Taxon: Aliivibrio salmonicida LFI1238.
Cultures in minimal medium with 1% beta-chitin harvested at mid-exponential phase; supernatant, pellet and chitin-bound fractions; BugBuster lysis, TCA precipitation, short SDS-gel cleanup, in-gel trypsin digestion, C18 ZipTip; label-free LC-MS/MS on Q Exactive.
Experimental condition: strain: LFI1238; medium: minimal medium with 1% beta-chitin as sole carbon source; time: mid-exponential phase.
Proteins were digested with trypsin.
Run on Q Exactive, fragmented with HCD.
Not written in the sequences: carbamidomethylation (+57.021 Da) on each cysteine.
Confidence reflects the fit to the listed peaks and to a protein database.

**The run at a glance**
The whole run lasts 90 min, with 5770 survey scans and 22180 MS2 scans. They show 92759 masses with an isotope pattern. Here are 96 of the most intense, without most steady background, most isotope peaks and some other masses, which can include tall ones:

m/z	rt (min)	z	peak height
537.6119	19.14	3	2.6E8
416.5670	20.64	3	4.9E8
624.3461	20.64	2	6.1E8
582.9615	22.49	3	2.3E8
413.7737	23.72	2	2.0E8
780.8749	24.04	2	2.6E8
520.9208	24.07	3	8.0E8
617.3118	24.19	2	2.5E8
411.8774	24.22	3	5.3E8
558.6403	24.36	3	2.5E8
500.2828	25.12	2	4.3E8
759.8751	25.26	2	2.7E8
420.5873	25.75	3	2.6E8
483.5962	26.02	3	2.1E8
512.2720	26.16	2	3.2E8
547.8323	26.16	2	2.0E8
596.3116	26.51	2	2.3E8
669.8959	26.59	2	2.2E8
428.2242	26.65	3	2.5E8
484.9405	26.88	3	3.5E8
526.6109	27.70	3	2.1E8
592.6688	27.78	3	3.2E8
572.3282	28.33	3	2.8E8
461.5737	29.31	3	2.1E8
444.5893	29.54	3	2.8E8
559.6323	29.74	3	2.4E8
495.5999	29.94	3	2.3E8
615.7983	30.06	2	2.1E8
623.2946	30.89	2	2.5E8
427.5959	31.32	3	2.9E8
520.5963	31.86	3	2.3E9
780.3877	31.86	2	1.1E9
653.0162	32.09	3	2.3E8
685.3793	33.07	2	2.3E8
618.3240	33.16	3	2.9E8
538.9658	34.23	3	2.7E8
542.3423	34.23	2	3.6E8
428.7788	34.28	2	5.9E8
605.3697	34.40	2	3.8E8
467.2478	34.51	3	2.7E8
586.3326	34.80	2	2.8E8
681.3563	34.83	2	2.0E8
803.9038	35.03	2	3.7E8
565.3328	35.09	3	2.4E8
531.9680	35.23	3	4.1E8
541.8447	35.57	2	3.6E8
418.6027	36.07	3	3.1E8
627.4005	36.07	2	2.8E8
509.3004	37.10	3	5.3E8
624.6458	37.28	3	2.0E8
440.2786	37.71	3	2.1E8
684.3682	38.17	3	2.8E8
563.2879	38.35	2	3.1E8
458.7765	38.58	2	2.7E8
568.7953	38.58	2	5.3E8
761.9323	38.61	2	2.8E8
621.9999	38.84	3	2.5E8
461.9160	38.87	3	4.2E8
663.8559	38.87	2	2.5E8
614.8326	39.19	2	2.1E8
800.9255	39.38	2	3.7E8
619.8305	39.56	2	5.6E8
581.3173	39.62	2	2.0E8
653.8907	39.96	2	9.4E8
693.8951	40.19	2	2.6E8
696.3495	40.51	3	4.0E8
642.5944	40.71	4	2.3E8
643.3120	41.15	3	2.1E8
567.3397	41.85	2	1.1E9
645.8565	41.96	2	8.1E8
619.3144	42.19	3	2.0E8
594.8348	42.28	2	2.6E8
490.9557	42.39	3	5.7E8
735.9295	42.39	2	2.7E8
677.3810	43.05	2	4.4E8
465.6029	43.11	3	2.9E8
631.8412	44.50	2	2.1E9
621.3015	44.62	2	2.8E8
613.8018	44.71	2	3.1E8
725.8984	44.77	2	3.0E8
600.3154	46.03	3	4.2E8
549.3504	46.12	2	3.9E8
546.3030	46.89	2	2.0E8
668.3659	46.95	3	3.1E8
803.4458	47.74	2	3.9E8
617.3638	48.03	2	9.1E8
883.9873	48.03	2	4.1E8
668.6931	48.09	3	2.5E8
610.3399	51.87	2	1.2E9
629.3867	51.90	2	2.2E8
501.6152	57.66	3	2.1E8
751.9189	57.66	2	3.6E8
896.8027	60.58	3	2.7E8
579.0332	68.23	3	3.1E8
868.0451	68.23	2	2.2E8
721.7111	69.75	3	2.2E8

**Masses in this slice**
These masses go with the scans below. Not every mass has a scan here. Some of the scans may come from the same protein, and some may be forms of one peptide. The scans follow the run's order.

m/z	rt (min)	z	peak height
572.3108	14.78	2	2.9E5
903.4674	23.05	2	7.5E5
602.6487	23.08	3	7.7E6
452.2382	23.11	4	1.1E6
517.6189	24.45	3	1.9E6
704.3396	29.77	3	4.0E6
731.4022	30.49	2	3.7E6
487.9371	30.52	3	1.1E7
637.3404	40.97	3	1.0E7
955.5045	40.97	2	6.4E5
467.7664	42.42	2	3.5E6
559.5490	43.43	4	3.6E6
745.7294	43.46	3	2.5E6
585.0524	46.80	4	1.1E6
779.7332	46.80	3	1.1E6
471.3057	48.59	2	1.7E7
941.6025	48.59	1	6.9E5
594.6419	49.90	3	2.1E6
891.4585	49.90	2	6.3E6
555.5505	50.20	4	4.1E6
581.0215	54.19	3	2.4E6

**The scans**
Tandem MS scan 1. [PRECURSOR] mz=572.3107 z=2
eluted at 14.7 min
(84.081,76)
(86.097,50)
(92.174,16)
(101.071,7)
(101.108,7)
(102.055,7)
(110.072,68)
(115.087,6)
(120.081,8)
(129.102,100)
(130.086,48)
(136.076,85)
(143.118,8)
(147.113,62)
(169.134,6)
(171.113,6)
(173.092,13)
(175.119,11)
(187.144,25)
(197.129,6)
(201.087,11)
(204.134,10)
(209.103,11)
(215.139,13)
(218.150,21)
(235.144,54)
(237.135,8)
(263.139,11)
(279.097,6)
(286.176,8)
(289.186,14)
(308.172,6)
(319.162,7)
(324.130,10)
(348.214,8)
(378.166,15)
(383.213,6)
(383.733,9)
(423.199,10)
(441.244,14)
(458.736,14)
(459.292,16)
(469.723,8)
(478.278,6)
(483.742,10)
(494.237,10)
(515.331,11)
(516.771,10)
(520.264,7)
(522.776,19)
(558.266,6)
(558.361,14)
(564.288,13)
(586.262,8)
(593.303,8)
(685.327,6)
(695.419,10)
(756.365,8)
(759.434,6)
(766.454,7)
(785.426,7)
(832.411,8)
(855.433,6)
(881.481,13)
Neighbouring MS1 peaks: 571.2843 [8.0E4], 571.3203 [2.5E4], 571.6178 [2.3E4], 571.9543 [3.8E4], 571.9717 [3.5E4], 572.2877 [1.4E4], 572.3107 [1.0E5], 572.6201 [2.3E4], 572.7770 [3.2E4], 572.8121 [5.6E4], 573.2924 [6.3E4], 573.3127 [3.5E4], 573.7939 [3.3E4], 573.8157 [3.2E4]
Peaks accounted for: 84.081 immonium K-NH3; 101.108 immonium K; 110.072 immonium H; 129.102 y1-H2O; 130.086 y1-NH3; 136.076 immonium Y; 143.118 int VA-CO; 147.113 y1; 171.113 int VA; 209.103 int AH; 218.150 y2; 235.144 a2; 237.135 int HV; 263.139 b2; 279.097 int YD; 289.186 y3; 308.172 int AHV; 324.130 int DAH; 348.214 y7(2+); 378.166 b3; 383.733 y8(2+); 423.199 int DAHV; 441.244 y9(2+); 459.292 y5; 522.776 y10(2+); 558.266 a5; 558.361 y6; 586.262 b5; 685.327 b6; 695.419 y7; 756.365 b7; 766.454 y8; 855.433 b8; 881.481 y9
Peptide matches: {"VYDAHVAVAAK": 0.99}
Source protein: 3-isopropylmalate dehydratase large subunit (leuC, B6ELJ8)

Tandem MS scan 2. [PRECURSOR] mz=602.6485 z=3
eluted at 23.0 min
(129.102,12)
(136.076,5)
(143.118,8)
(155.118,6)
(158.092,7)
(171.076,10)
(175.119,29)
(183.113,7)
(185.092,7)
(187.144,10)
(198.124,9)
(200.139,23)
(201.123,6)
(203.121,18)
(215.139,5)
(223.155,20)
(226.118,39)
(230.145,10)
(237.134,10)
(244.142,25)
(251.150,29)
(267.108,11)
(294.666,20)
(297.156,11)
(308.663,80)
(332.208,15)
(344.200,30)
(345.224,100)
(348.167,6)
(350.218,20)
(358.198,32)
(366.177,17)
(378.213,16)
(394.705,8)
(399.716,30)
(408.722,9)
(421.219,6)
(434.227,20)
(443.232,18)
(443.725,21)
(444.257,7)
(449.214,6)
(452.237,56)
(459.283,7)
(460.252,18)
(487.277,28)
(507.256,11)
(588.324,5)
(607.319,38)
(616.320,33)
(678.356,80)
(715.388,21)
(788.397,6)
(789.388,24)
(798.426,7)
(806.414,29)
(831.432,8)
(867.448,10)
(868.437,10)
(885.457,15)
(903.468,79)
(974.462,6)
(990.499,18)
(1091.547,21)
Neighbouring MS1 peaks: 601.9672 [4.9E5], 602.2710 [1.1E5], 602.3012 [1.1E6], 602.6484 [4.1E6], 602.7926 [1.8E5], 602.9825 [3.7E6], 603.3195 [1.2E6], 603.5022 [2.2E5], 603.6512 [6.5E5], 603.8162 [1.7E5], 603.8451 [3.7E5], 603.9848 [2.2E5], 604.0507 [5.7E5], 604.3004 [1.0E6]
Peaks accounted for: 158.092 y1-NH3; 175.119 y1; 183.113 int VT-H2O; 185.092 int SP; 198.124 int PQ-CO; 201.123 int VT; 223.155 a2; 226.118 int PQ; 237.134 int VH; 244.142 b4(2+); 251.150 b2; 267.108 int HE; 297.156 int PQA; 308.663 b5(2+); 332.208 b3-H2O; 345.224 y3; 348.167 int VHE-H2O; 350.218 b3; 358.198 b6(2+); 366.177 int VHE; 394.705 y7-H2O(2+); 399.716 b7-H2O(2+); 408.722 b7(2+); 443.725 y8-NH3(2+); 452.237 b8(2+); 459.283 a4; 460.252 y4; 487.277 b4; 588.324 a5; 607.319 y5; 616.320 b5; 678.356 y6; 715.388 b6; 788.397 y7-H2O; 789.388 y7-NH3; 798.426 b7-H2O; 806.414 y7; 885.457 b8-H2O; 903.468 b8; 990.499 y9; 1091.547 y10
Peptide matches: {"HLVHEVTSPQAFDGLR": 0.99}
Source protein: 3-isopropylmalate dehydratase large subunit (leuC, B6ELJ8)

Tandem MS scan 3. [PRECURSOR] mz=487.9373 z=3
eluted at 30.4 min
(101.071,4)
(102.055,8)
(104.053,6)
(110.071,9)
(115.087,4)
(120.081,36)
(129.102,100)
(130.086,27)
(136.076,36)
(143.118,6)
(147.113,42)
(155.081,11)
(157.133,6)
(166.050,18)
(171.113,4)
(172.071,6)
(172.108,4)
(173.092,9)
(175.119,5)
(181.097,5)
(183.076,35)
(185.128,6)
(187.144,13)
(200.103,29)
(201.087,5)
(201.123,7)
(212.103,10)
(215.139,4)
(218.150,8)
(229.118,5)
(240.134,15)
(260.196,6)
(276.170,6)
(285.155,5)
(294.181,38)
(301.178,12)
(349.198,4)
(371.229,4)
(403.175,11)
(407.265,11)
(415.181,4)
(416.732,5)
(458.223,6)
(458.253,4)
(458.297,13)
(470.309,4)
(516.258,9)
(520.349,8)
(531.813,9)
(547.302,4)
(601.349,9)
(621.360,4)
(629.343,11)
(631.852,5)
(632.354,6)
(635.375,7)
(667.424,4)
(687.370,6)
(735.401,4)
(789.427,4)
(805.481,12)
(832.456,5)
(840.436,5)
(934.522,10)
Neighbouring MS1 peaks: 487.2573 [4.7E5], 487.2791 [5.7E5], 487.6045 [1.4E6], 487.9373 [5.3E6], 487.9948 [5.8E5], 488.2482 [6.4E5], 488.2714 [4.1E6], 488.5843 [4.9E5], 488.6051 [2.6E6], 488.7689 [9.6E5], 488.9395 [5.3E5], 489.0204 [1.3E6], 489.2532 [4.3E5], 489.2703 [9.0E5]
Peaks accounted for: 101.071 immonium Q; 102.055 immonium E; 120.081 immonium F; 129.102 y1-H2O; 130.086 y1-NH3; 147.113 y1; 172.108 a2; 183.076 b2-NH3; 200.103 b2; 276.170 y2-H2O; 294.181 y2; 407.265 y3; 415.181 int EGLD; 458.223 int AEKE; 520.349 y4; 531.813 y9(2+); 631.852 y11(2+); 632.354 y11(2+) M+1; 635.375 y5; 687.370 y12-NH3(2+); 805.481 y7; 934.522 y8
Peptide matches: {"AQAEKEGLDIIFK": 0.99}
Source protein: 3-isopropylmalate dehydratase large subunit (leuC, B6ELJ8)

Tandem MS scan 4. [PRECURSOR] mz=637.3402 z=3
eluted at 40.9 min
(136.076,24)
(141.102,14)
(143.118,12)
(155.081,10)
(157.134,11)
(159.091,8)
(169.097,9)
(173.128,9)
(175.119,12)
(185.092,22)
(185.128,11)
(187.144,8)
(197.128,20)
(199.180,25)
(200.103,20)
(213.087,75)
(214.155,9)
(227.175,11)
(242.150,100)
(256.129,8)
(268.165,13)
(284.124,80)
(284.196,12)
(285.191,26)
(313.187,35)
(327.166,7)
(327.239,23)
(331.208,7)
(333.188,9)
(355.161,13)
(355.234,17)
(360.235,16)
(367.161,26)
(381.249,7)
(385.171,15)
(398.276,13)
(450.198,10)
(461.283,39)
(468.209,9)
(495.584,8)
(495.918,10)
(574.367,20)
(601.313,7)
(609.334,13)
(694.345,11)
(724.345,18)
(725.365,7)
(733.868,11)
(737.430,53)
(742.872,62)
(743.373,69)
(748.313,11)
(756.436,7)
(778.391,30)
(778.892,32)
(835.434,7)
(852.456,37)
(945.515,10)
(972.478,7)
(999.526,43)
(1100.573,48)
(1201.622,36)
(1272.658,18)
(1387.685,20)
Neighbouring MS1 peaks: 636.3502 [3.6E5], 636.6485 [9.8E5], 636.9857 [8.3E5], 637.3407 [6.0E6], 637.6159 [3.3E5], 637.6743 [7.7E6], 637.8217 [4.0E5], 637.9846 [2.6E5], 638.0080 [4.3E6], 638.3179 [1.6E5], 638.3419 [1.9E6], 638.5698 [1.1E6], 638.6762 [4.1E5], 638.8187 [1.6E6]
Peaks accounted for: 136.076 immonium Y; 141.102 int AP-CO; 157.134 int IA-CO; 169.097 int AP; 185.092 int PD-CO; 185.128 int IA; 199.180 int LI-CO; 213.087 int PD; 214.155 a3; 227.175 int LI; 242.150 b3; 284.124 int APD; 284.196 int GLI; 327.239 a4; 355.161 int APDA; 355.234 b4; 360.235 y3; 385.171 int PDAT; 461.283 y4; 574.367 y5; 601.313 y10(2+); 694.345 y12(2+); 733.868 y13-H2O(2+); 737.430 y6; 742.872 y13(2+); 743.373 y13(2+) M+1; 778.391 y14(2+); 778.892 y14(2+) M+1; 835.434 y7-NH3; 852.456 y7; 999.526 y8; 1100.573 y9; 1201.622 y10; 1272.658 y11; 1387.685 y12
Peptide matches: {"AGLIAPDATTFDYITGRK": 0.99}
Source protein: 3-isopropylmalate dehydratase large subunit (leuC, B6ELJ8)

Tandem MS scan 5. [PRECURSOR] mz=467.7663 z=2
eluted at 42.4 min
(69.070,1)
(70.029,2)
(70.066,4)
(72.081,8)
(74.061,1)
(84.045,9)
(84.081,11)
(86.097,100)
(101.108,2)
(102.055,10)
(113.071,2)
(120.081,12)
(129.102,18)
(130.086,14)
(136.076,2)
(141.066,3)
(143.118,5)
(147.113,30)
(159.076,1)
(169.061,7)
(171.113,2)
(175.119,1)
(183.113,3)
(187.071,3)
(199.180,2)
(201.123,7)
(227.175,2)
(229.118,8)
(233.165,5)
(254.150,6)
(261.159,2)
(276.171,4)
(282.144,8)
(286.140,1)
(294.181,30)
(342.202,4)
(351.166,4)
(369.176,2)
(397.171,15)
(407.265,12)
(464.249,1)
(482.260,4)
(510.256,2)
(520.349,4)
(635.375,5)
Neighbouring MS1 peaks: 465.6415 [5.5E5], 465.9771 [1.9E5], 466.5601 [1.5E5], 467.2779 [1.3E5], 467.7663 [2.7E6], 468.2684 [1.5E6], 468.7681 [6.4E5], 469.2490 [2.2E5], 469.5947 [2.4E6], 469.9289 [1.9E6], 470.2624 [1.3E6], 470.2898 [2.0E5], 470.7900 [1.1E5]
Against scan 3, this peptide measures about 527.27 Da lighter. The peaks in common include that scan's y1, y2, y3, y4 and y5.
Peaks accounted for: 84.045 immonium E-H2O; 84.081 immonium K-NH3; 86.097 immonium L/I; 101.108 immonium K; 102.055 a1; 120.081 immonium F; 129.102 y1-H2O; 130.086 y1-NH3; 143.118 int GL-CO; 147.113 y1; 159.076 a2; 169.061 b2-H2O; 171.113 int GL; 187.071 b2; 199.180 int II-CO; 201.123 int LD-CO; 227.175 int II; 229.118 int LD; 233.165 int IF-CO; 261.159 int IF; 276.171 y2-H2O; 282.144 b3-H2O; 286.140 int GLD; 294.181 y2; 342.202 int LDI; 397.171 b4-H2O; 407.265 y3; 510.256 b5-H2O; 520.349 y4; 635.375 y5
Peptide matches: {"EGLDIIFK": 0.99}
Source protein: 3-isopropylmalate dehydratase large subunit (leuC, B6ELJ8)

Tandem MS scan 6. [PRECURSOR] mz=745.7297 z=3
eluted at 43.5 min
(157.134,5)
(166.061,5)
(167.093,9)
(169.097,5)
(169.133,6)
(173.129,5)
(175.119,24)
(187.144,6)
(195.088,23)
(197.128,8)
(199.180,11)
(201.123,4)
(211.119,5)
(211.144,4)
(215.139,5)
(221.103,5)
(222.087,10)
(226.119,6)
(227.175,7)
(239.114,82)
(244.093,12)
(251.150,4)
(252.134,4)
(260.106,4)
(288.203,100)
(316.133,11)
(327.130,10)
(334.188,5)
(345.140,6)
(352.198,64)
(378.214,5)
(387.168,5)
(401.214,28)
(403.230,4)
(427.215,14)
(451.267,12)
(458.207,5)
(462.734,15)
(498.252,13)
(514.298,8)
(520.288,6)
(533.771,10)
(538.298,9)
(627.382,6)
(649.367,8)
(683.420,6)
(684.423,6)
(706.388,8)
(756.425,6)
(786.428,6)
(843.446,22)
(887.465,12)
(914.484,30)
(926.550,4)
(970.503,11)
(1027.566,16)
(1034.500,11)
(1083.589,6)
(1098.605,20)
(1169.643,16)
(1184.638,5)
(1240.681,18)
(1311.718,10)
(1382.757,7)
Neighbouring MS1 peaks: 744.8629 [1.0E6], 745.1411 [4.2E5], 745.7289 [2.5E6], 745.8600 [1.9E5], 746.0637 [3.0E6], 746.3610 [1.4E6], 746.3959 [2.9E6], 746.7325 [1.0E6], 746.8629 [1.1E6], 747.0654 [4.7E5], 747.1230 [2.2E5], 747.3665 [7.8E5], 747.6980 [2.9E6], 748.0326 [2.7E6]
Peaks accounted for: 167.093 int GH-CO; 169.097 int PA; 175.119 y1; 195.088 int GH; 211.119 a2; 221.103 b2-H2O; 239.114 b2; 251.150 int HL; 288.203 y2; 316.133 int PAM[Oxidation]; 334.188 b3-H2O; 352.198 b3; 387.168 int PAM[Oxidation]A; 403.230 y3; 427.215 b8(2+); 451.267 b4; 458.207 int PAM[Oxidation]AA; 462.734 b9(2+); 498.252 b10(2+); 520.288 b5-H2O; 533.771 b11(2+); 538.298 b5; 649.367 y5; 706.388 b7; 786.428 y6; 843.446 y7; 914.484 y8; 1027.566 y9; 1098.605 y10; 1169.643 y11; 1240.681 y12; 1311.718 y13; 1382.757 y14
Peptide matches: {"THLVSPAM[Oxidation]AAAAAIAGHFVDIR": 0.99}
Source protein: 3-isopropylmalate dehydratase large subunit (leuC, B6ELJ8)

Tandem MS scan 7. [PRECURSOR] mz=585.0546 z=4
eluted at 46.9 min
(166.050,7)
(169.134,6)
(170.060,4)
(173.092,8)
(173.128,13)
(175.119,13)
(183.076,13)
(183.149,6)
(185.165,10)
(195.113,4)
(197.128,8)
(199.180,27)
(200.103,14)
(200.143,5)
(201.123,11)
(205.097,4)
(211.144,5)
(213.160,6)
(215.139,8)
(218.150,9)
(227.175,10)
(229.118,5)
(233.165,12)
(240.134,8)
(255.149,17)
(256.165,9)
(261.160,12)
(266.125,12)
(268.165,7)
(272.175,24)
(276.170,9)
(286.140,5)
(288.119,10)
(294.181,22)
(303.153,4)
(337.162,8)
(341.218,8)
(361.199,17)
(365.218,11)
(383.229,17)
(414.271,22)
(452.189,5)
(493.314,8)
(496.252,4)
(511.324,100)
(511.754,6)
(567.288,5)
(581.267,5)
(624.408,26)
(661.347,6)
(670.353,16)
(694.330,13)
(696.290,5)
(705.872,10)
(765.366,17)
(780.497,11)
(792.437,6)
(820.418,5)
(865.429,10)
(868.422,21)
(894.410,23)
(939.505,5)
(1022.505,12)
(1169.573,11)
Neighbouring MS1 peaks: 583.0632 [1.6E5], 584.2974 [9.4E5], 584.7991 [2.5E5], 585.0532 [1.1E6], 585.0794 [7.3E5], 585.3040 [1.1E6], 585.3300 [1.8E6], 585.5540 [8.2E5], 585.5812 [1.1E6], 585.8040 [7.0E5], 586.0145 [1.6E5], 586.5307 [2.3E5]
Against scan 3, the neutral mass is about 875.40 Da heavier. The peaks in common include scan 3's b2. Shifted by that mass: scan 3's y1 to 1022.505 (y8 here), y2 to 1169.573 (y9 here).
Peaks accounted for: 175.119 y1; 183.076 b2-NH3; 200.103 b2; 361.199 y2; 511.754 y8(2+); 694.330 y5; 765.366 y6; 894.410 y7; 1022.505 y8; 1169.573 y9
Peptide matches: {"AQAEKEGLDIIFKEAGFEWR": 0.90}
Source protein: 3-isopropylmalate dehydratase large subunit (leuC, B6ELJ8)

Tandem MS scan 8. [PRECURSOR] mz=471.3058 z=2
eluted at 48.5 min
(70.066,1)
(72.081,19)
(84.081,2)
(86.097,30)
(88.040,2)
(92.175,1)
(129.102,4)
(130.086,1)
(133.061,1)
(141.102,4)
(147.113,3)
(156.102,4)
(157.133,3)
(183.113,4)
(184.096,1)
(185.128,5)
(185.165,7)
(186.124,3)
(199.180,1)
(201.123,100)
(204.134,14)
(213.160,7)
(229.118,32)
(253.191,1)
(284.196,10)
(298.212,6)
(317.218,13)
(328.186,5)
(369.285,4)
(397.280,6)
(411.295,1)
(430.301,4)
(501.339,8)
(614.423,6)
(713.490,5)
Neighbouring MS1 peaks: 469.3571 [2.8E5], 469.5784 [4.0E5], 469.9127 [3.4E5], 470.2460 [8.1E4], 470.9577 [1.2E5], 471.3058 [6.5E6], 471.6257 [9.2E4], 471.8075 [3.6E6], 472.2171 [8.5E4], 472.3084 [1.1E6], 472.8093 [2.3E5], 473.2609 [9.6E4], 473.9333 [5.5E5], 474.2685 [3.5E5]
Peaks accounted for: 72.081 immonium V; 84.081 immonium K-NH3; 86.097 immonium L/I; 88.040 a1; 129.102 y1-H2O; 130.086 y1-NH3; 147.113 y1; 157.133 int LA-CO; 185.128 int LA; 185.165 int IV-CO; 186.124 y2-H2O; 201.123 a2; 204.134 y2; 213.160 int IV; 229.118 b2; 284.196 int VLA; 298.212 int LAI; 317.218 y3; 328.186 b3; 397.280 int IVLA; 411.295 int LAII; 430.301 y4; 501.339 y5; 614.423 y6; 713.490 y7
Peptide matches: {"DIVLAIIGK": 0.99}
Source protein: 3-isopropylmalate dehydratase large subunit (leuC, B6ELJ8)

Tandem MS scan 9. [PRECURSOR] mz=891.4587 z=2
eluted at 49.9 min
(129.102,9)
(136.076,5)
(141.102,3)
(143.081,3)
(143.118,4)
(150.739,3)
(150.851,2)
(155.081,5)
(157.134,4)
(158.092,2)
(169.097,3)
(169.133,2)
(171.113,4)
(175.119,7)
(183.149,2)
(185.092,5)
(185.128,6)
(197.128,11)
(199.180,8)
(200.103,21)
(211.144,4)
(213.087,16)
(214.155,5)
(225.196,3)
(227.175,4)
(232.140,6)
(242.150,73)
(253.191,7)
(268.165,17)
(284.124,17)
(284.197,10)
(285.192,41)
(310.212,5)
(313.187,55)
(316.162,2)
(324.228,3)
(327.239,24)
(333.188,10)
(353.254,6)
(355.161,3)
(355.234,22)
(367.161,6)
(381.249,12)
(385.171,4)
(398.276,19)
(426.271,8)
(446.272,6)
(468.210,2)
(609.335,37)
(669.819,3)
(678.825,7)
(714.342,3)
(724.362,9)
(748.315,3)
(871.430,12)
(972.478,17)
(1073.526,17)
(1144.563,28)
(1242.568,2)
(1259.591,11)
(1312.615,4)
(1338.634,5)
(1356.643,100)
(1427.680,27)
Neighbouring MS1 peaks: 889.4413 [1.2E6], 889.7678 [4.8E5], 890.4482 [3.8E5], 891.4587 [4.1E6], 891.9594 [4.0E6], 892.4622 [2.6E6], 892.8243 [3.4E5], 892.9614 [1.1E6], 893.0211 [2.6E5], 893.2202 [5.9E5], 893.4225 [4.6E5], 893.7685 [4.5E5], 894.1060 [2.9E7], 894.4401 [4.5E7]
Against scan 4, this peptide measures about 128.10 Da lighter. Recurring here: scan 4's b3 and b4. Shifted by that mass: scan 4's y3 to 232.140 (y2 here), y4 to 333.188 (y3 here), y5 to 446.272 (y4 here), y6 to 609.335 (y5 here), y7 to 724.362 (y6 here).
Peaks accounted for: 136.076 immonium Y; 141.102 int AP-CO; 143.118 int GL-CO; 157.134 int IA-CO; 158.092 y1-NH3; 169.097 int AP; 171.113 int GL; 175.119 y1; 185.092 int PD-CO; 185.128 int IA; 199.180 int LI-CO; 213.087 int PD; 214.155 a3; 227.175 int LI; 232.140 y2; 242.150 b3; 284.124 int APD; 284.197 int GLI; 316.162 y3-NH3; 327.239 a4; 333.188 y3; 355.161 int APDA; 355.234 b4; 385.171 int PDAT; 398.276 a5; 426.271 b5; 446.272 y4; 609.335 y5; 669.819 y12-H2O(2+); 678.825 y12(2+); 714.342 y13(2+); 724.362 y6; 871.430 y7; 972.478 y8; 1073.526 y9; 1144.563 y10; 1242.568 y11-NH3; 1259.591 y11; 1338.634 y12-H2O; 1356.643 y12; 1427.680 y13
Peptide matches: {"AGLIAPDATTFDYITGR": 0.99}
Source protein: 3-isopropylmalate dehydratase large subunit (leuC, B6ELJ8)

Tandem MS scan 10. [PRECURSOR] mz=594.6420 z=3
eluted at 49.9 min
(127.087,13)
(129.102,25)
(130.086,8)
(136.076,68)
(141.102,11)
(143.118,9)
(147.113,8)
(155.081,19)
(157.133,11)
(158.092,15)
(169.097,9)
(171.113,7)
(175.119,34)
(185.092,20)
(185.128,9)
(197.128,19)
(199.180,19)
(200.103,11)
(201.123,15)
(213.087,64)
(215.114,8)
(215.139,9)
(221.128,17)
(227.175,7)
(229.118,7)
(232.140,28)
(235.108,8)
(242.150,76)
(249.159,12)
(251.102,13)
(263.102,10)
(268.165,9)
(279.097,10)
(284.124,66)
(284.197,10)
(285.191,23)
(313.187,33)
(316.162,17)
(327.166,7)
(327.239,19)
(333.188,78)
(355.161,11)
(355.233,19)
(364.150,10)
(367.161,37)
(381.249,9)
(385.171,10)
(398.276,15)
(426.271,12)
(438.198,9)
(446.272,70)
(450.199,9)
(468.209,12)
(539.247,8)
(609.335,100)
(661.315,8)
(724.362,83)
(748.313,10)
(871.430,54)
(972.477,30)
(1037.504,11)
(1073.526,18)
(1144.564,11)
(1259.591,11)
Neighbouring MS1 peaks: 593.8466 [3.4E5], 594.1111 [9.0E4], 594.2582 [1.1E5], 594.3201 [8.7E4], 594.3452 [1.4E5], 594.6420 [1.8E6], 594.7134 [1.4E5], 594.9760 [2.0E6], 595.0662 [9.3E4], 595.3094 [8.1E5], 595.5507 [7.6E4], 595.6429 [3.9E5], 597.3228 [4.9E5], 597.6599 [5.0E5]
The same neutral mass as scan 9, in a different charge state and at about the same time. Recurring here: that scan's y4, y5, y6, y7, y8, y9, y10 and y11.
Peaks accounted for: 136.076 immonium Y; 141.102 int AP-CO; 143.118 int GL-CO; 157.133 int IA-CO; 158.092 y1-NH3; 169.097 int AP; 171.113 int GL; 175.119 y1; 185.092 int PD-CO; 185.128 int IA; 197.128 int IT-H2O; 199.180 int LI-CO; 213.087 int PD; 215.114 y2-NH3; 215.139 int IT; 227.175 int LI; 232.140 y2; 235.108 int FD-CO; 242.150 b3; 251.102 int DY-CO; 263.102 int FD; 279.097 int DY; 284.124 int APD; 284.197 int GLI; 316.162 y3-NH3; 327.239 a4; 333.188 y3; 355.161 int APDA; 355.233 b4; 364.150 int TFD; 385.171 int PDAT; 398.276 a5; 426.271 b5; 446.272 y4; 539.247 int FDYI; 609.335 y5; 724.362 y6; 871.430 y7; 972.477 y8; 1073.526 y9; 1144.564 y10; 1259.591 y11
Peptide matches: {"AGLIAPDATTFDYITGR": 0.99}
Source protein: 3-isopropylmalate dehydratase large subunit (leuC, B6ELJ8)

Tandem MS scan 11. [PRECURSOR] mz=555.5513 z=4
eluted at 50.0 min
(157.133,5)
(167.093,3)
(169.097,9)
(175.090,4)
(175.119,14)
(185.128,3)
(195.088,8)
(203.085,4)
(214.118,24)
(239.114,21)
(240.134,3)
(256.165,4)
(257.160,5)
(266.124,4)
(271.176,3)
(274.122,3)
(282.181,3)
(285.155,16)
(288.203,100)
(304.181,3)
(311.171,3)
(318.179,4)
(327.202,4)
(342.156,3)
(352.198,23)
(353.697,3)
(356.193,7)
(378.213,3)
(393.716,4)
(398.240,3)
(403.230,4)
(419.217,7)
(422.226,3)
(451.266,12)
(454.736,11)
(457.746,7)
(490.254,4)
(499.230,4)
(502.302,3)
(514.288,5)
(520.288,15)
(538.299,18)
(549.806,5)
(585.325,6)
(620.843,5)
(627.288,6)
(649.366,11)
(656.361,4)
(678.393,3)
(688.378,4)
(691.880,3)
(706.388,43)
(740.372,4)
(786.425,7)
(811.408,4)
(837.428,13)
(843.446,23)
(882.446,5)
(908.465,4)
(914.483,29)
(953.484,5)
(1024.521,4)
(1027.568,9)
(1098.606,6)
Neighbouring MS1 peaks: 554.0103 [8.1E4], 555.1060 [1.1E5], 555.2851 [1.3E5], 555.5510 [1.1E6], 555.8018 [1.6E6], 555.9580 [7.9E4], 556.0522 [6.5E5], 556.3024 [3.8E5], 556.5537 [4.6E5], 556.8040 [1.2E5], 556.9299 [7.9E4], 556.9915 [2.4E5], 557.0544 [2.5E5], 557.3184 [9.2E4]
Relative to scan 6, the neutral mass is about 15.99 Da lighter. Recurring here: scan 6's y2, y3, y5, y6, y7, y8, y9 and y10. Shifted by that mass, divided by the ion's charge: scan 6's b8(2+) to 419.217, b9(2+) to 454.736, b10(2+) to 490.254.
Peaks accounted for: 157.133 int AI-CO; 167.093 int GH-CO; 169.097 int PA; 175.090 int AM-CO; 175.119 y1; 185.128 int AI; 195.088 int GH; 203.085 int AM; 214.118 int AAA; 239.114 b2; 256.165 int AAI; 266.124 int AGH; 271.176 y2-NH3; 274.122 int AMA; 285.155 int AAAA; 288.203 y2; 318.179 b6(2+); 327.202 int AAAI; 342.156 int GHF; 352.198 b3; 353.697 b7(2+); 393.716 y6(2+); 403.230 y3; 419.217 b8(2+); 422.226 y7(2+); 451.266 b4; 454.736 b9(2+); 457.746 y8(2+); 490.254 b10(2+); 499.230 int HFVD; 502.302 y4; 514.288 y9(2+); 520.288 b5-H2O; 538.299 b5; 549.806 y10(2+); 585.325 y11(2+); 620.843 y12(2+); 649.366 y5; 656.361 y13(2+); 678.393 a7; 688.378 b7-H2O; 691.880 y14(2+); 706.388 b7; 786.425 y6; 837.428 b8; 843.446 y7; 908.465 b9; 914.483 y8; 1027.568 y9; 1098.606 y10
Peptide matches: {"THLVSPAMAAAAAIAGHFVDIR": 0.99}
Source protein: 3-isopropylmalate dehydratase large subunit (leuC, B6ELJ8)

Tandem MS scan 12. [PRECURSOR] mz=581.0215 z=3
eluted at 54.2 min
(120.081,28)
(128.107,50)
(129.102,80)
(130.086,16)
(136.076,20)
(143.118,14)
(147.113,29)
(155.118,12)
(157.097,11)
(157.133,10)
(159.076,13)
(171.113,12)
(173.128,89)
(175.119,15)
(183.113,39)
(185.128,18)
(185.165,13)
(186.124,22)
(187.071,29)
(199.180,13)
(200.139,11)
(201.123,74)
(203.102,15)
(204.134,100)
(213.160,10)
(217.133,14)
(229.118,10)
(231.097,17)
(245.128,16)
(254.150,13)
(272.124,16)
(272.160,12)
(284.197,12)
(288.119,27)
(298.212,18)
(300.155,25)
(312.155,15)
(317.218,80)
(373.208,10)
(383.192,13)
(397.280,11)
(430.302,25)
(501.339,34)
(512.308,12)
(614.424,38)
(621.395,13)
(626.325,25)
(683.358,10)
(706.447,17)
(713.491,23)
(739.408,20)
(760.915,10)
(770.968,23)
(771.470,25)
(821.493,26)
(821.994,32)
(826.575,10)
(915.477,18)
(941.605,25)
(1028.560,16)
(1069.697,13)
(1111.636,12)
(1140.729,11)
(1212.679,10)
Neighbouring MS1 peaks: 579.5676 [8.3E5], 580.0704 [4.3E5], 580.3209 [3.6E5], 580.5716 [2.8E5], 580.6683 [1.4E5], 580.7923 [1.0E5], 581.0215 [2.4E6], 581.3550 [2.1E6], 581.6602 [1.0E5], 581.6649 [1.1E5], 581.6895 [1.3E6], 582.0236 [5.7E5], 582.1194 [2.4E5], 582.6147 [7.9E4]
Compared with scan 8, this peptide measures about 799.45 Da heavier. The peaks in common include that scan's y1, y2, y3, y4, y5, y6 and y7. Moved by the same mass: scan 8's b2 to 1028.560 (b10 here).
Peaks accounted for: 129.102 y1-H2O; 130.086 y1-NH3; 143.118 int GI-CO; 147.113 y1; 157.133 int LA-CO; 159.076 int EG-CO; 171.113 int GI; 173.128 a2; 183.113 b2-H2O; 185.128 int LA; 185.165 int IV-CO; 186.124 y2-H2O; 187.071 int EG; 200.139 int AK; 201.123 b2; 203.102 int TE-CO; 204.134 y2; 213.160 int IV; 229.118 int DI; 231.097 int TE; 254.150 int GIT-H2O; 272.160 int GIT; 284.197 int VLA; 288.119 int TEG; 298.212 int LAI; 300.155 int EGI; 312.155 b3-H2O; 317.218 y3; 397.280 int IVLA; 430.302 y4; 501.339 y5; 614.424 y6; 621.395 y12(2+); 706.447 y14(2+); 713.491 y7; 770.968 y15(2+); 771.470 y15(2+) M+1; 821.493 y16(2+); 821.994 y16(2+) M+1; 826.575 y8; 915.477 b9; 941.605 y9; 1028.560 b10; 1069.697 y10; 1140.729 y11
Peptide matches: {"VTEGITAKDIVLAIIGK": 0.99}
Source protein: 3-isopropylmalate dehydratase large subunit (leuC, B6ELJ8)

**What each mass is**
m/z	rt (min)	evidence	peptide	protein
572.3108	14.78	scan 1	VYDAHVAVAAK	leuC
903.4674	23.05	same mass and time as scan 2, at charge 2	HLVHEVTSPQAFDGLR	leuC
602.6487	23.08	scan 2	HLVHEVTSPQAFDGLR	leuC
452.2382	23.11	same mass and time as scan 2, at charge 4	HLVHEVTSPQAFDGLR	leuC
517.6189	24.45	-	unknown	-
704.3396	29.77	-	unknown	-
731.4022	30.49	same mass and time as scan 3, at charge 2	AQAEKEGLDIIFK	leuC
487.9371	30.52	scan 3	AQAEKEGLDIIFK	leuC
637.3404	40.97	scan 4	AGLIAPDATTFDYITGRK	leuC
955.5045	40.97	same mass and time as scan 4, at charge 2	AGLIAPDATTFDYITGRK	leuC
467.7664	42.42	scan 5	EGLDIIFK	leuC
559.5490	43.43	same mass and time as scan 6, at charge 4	THLVSPAM[Oxidation]AAAAAIAGHFVDIR	leuC
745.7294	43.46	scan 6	THLVSPAM[Oxidation]AAAAAIAGHFVDIR	leuC
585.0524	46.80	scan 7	AQAEKEGLDIIFKEAGFEWR	leuC
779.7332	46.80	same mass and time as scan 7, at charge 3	AQAEKEGLDIIFKEAGFEWR	leuC
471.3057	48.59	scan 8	DIVLAIIGK	leuC
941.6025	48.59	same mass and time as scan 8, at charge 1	DIVLAIIGK	leuC
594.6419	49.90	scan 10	AGLIAPDATTFDYITGR	leuC
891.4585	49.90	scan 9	AGLIAPDATTFDYITGR	leuC
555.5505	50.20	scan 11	THLVSPAMAAAAAIAGHFVDIR	leuC
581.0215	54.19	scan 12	VTEGITAKDIVLAIIGK	leuC

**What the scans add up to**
- Scans 1, 2, 3, 4, 5, 6, 7, 8, 9, 10, 11 and 12: 10 peptides of 3-isopropylmalate dehydratase large subunit (leuC, B6ELJ8). These scans cover residues 11-21, 32-47, 176-192, 232-249, 386-405 and 444-465 of its 471 residues.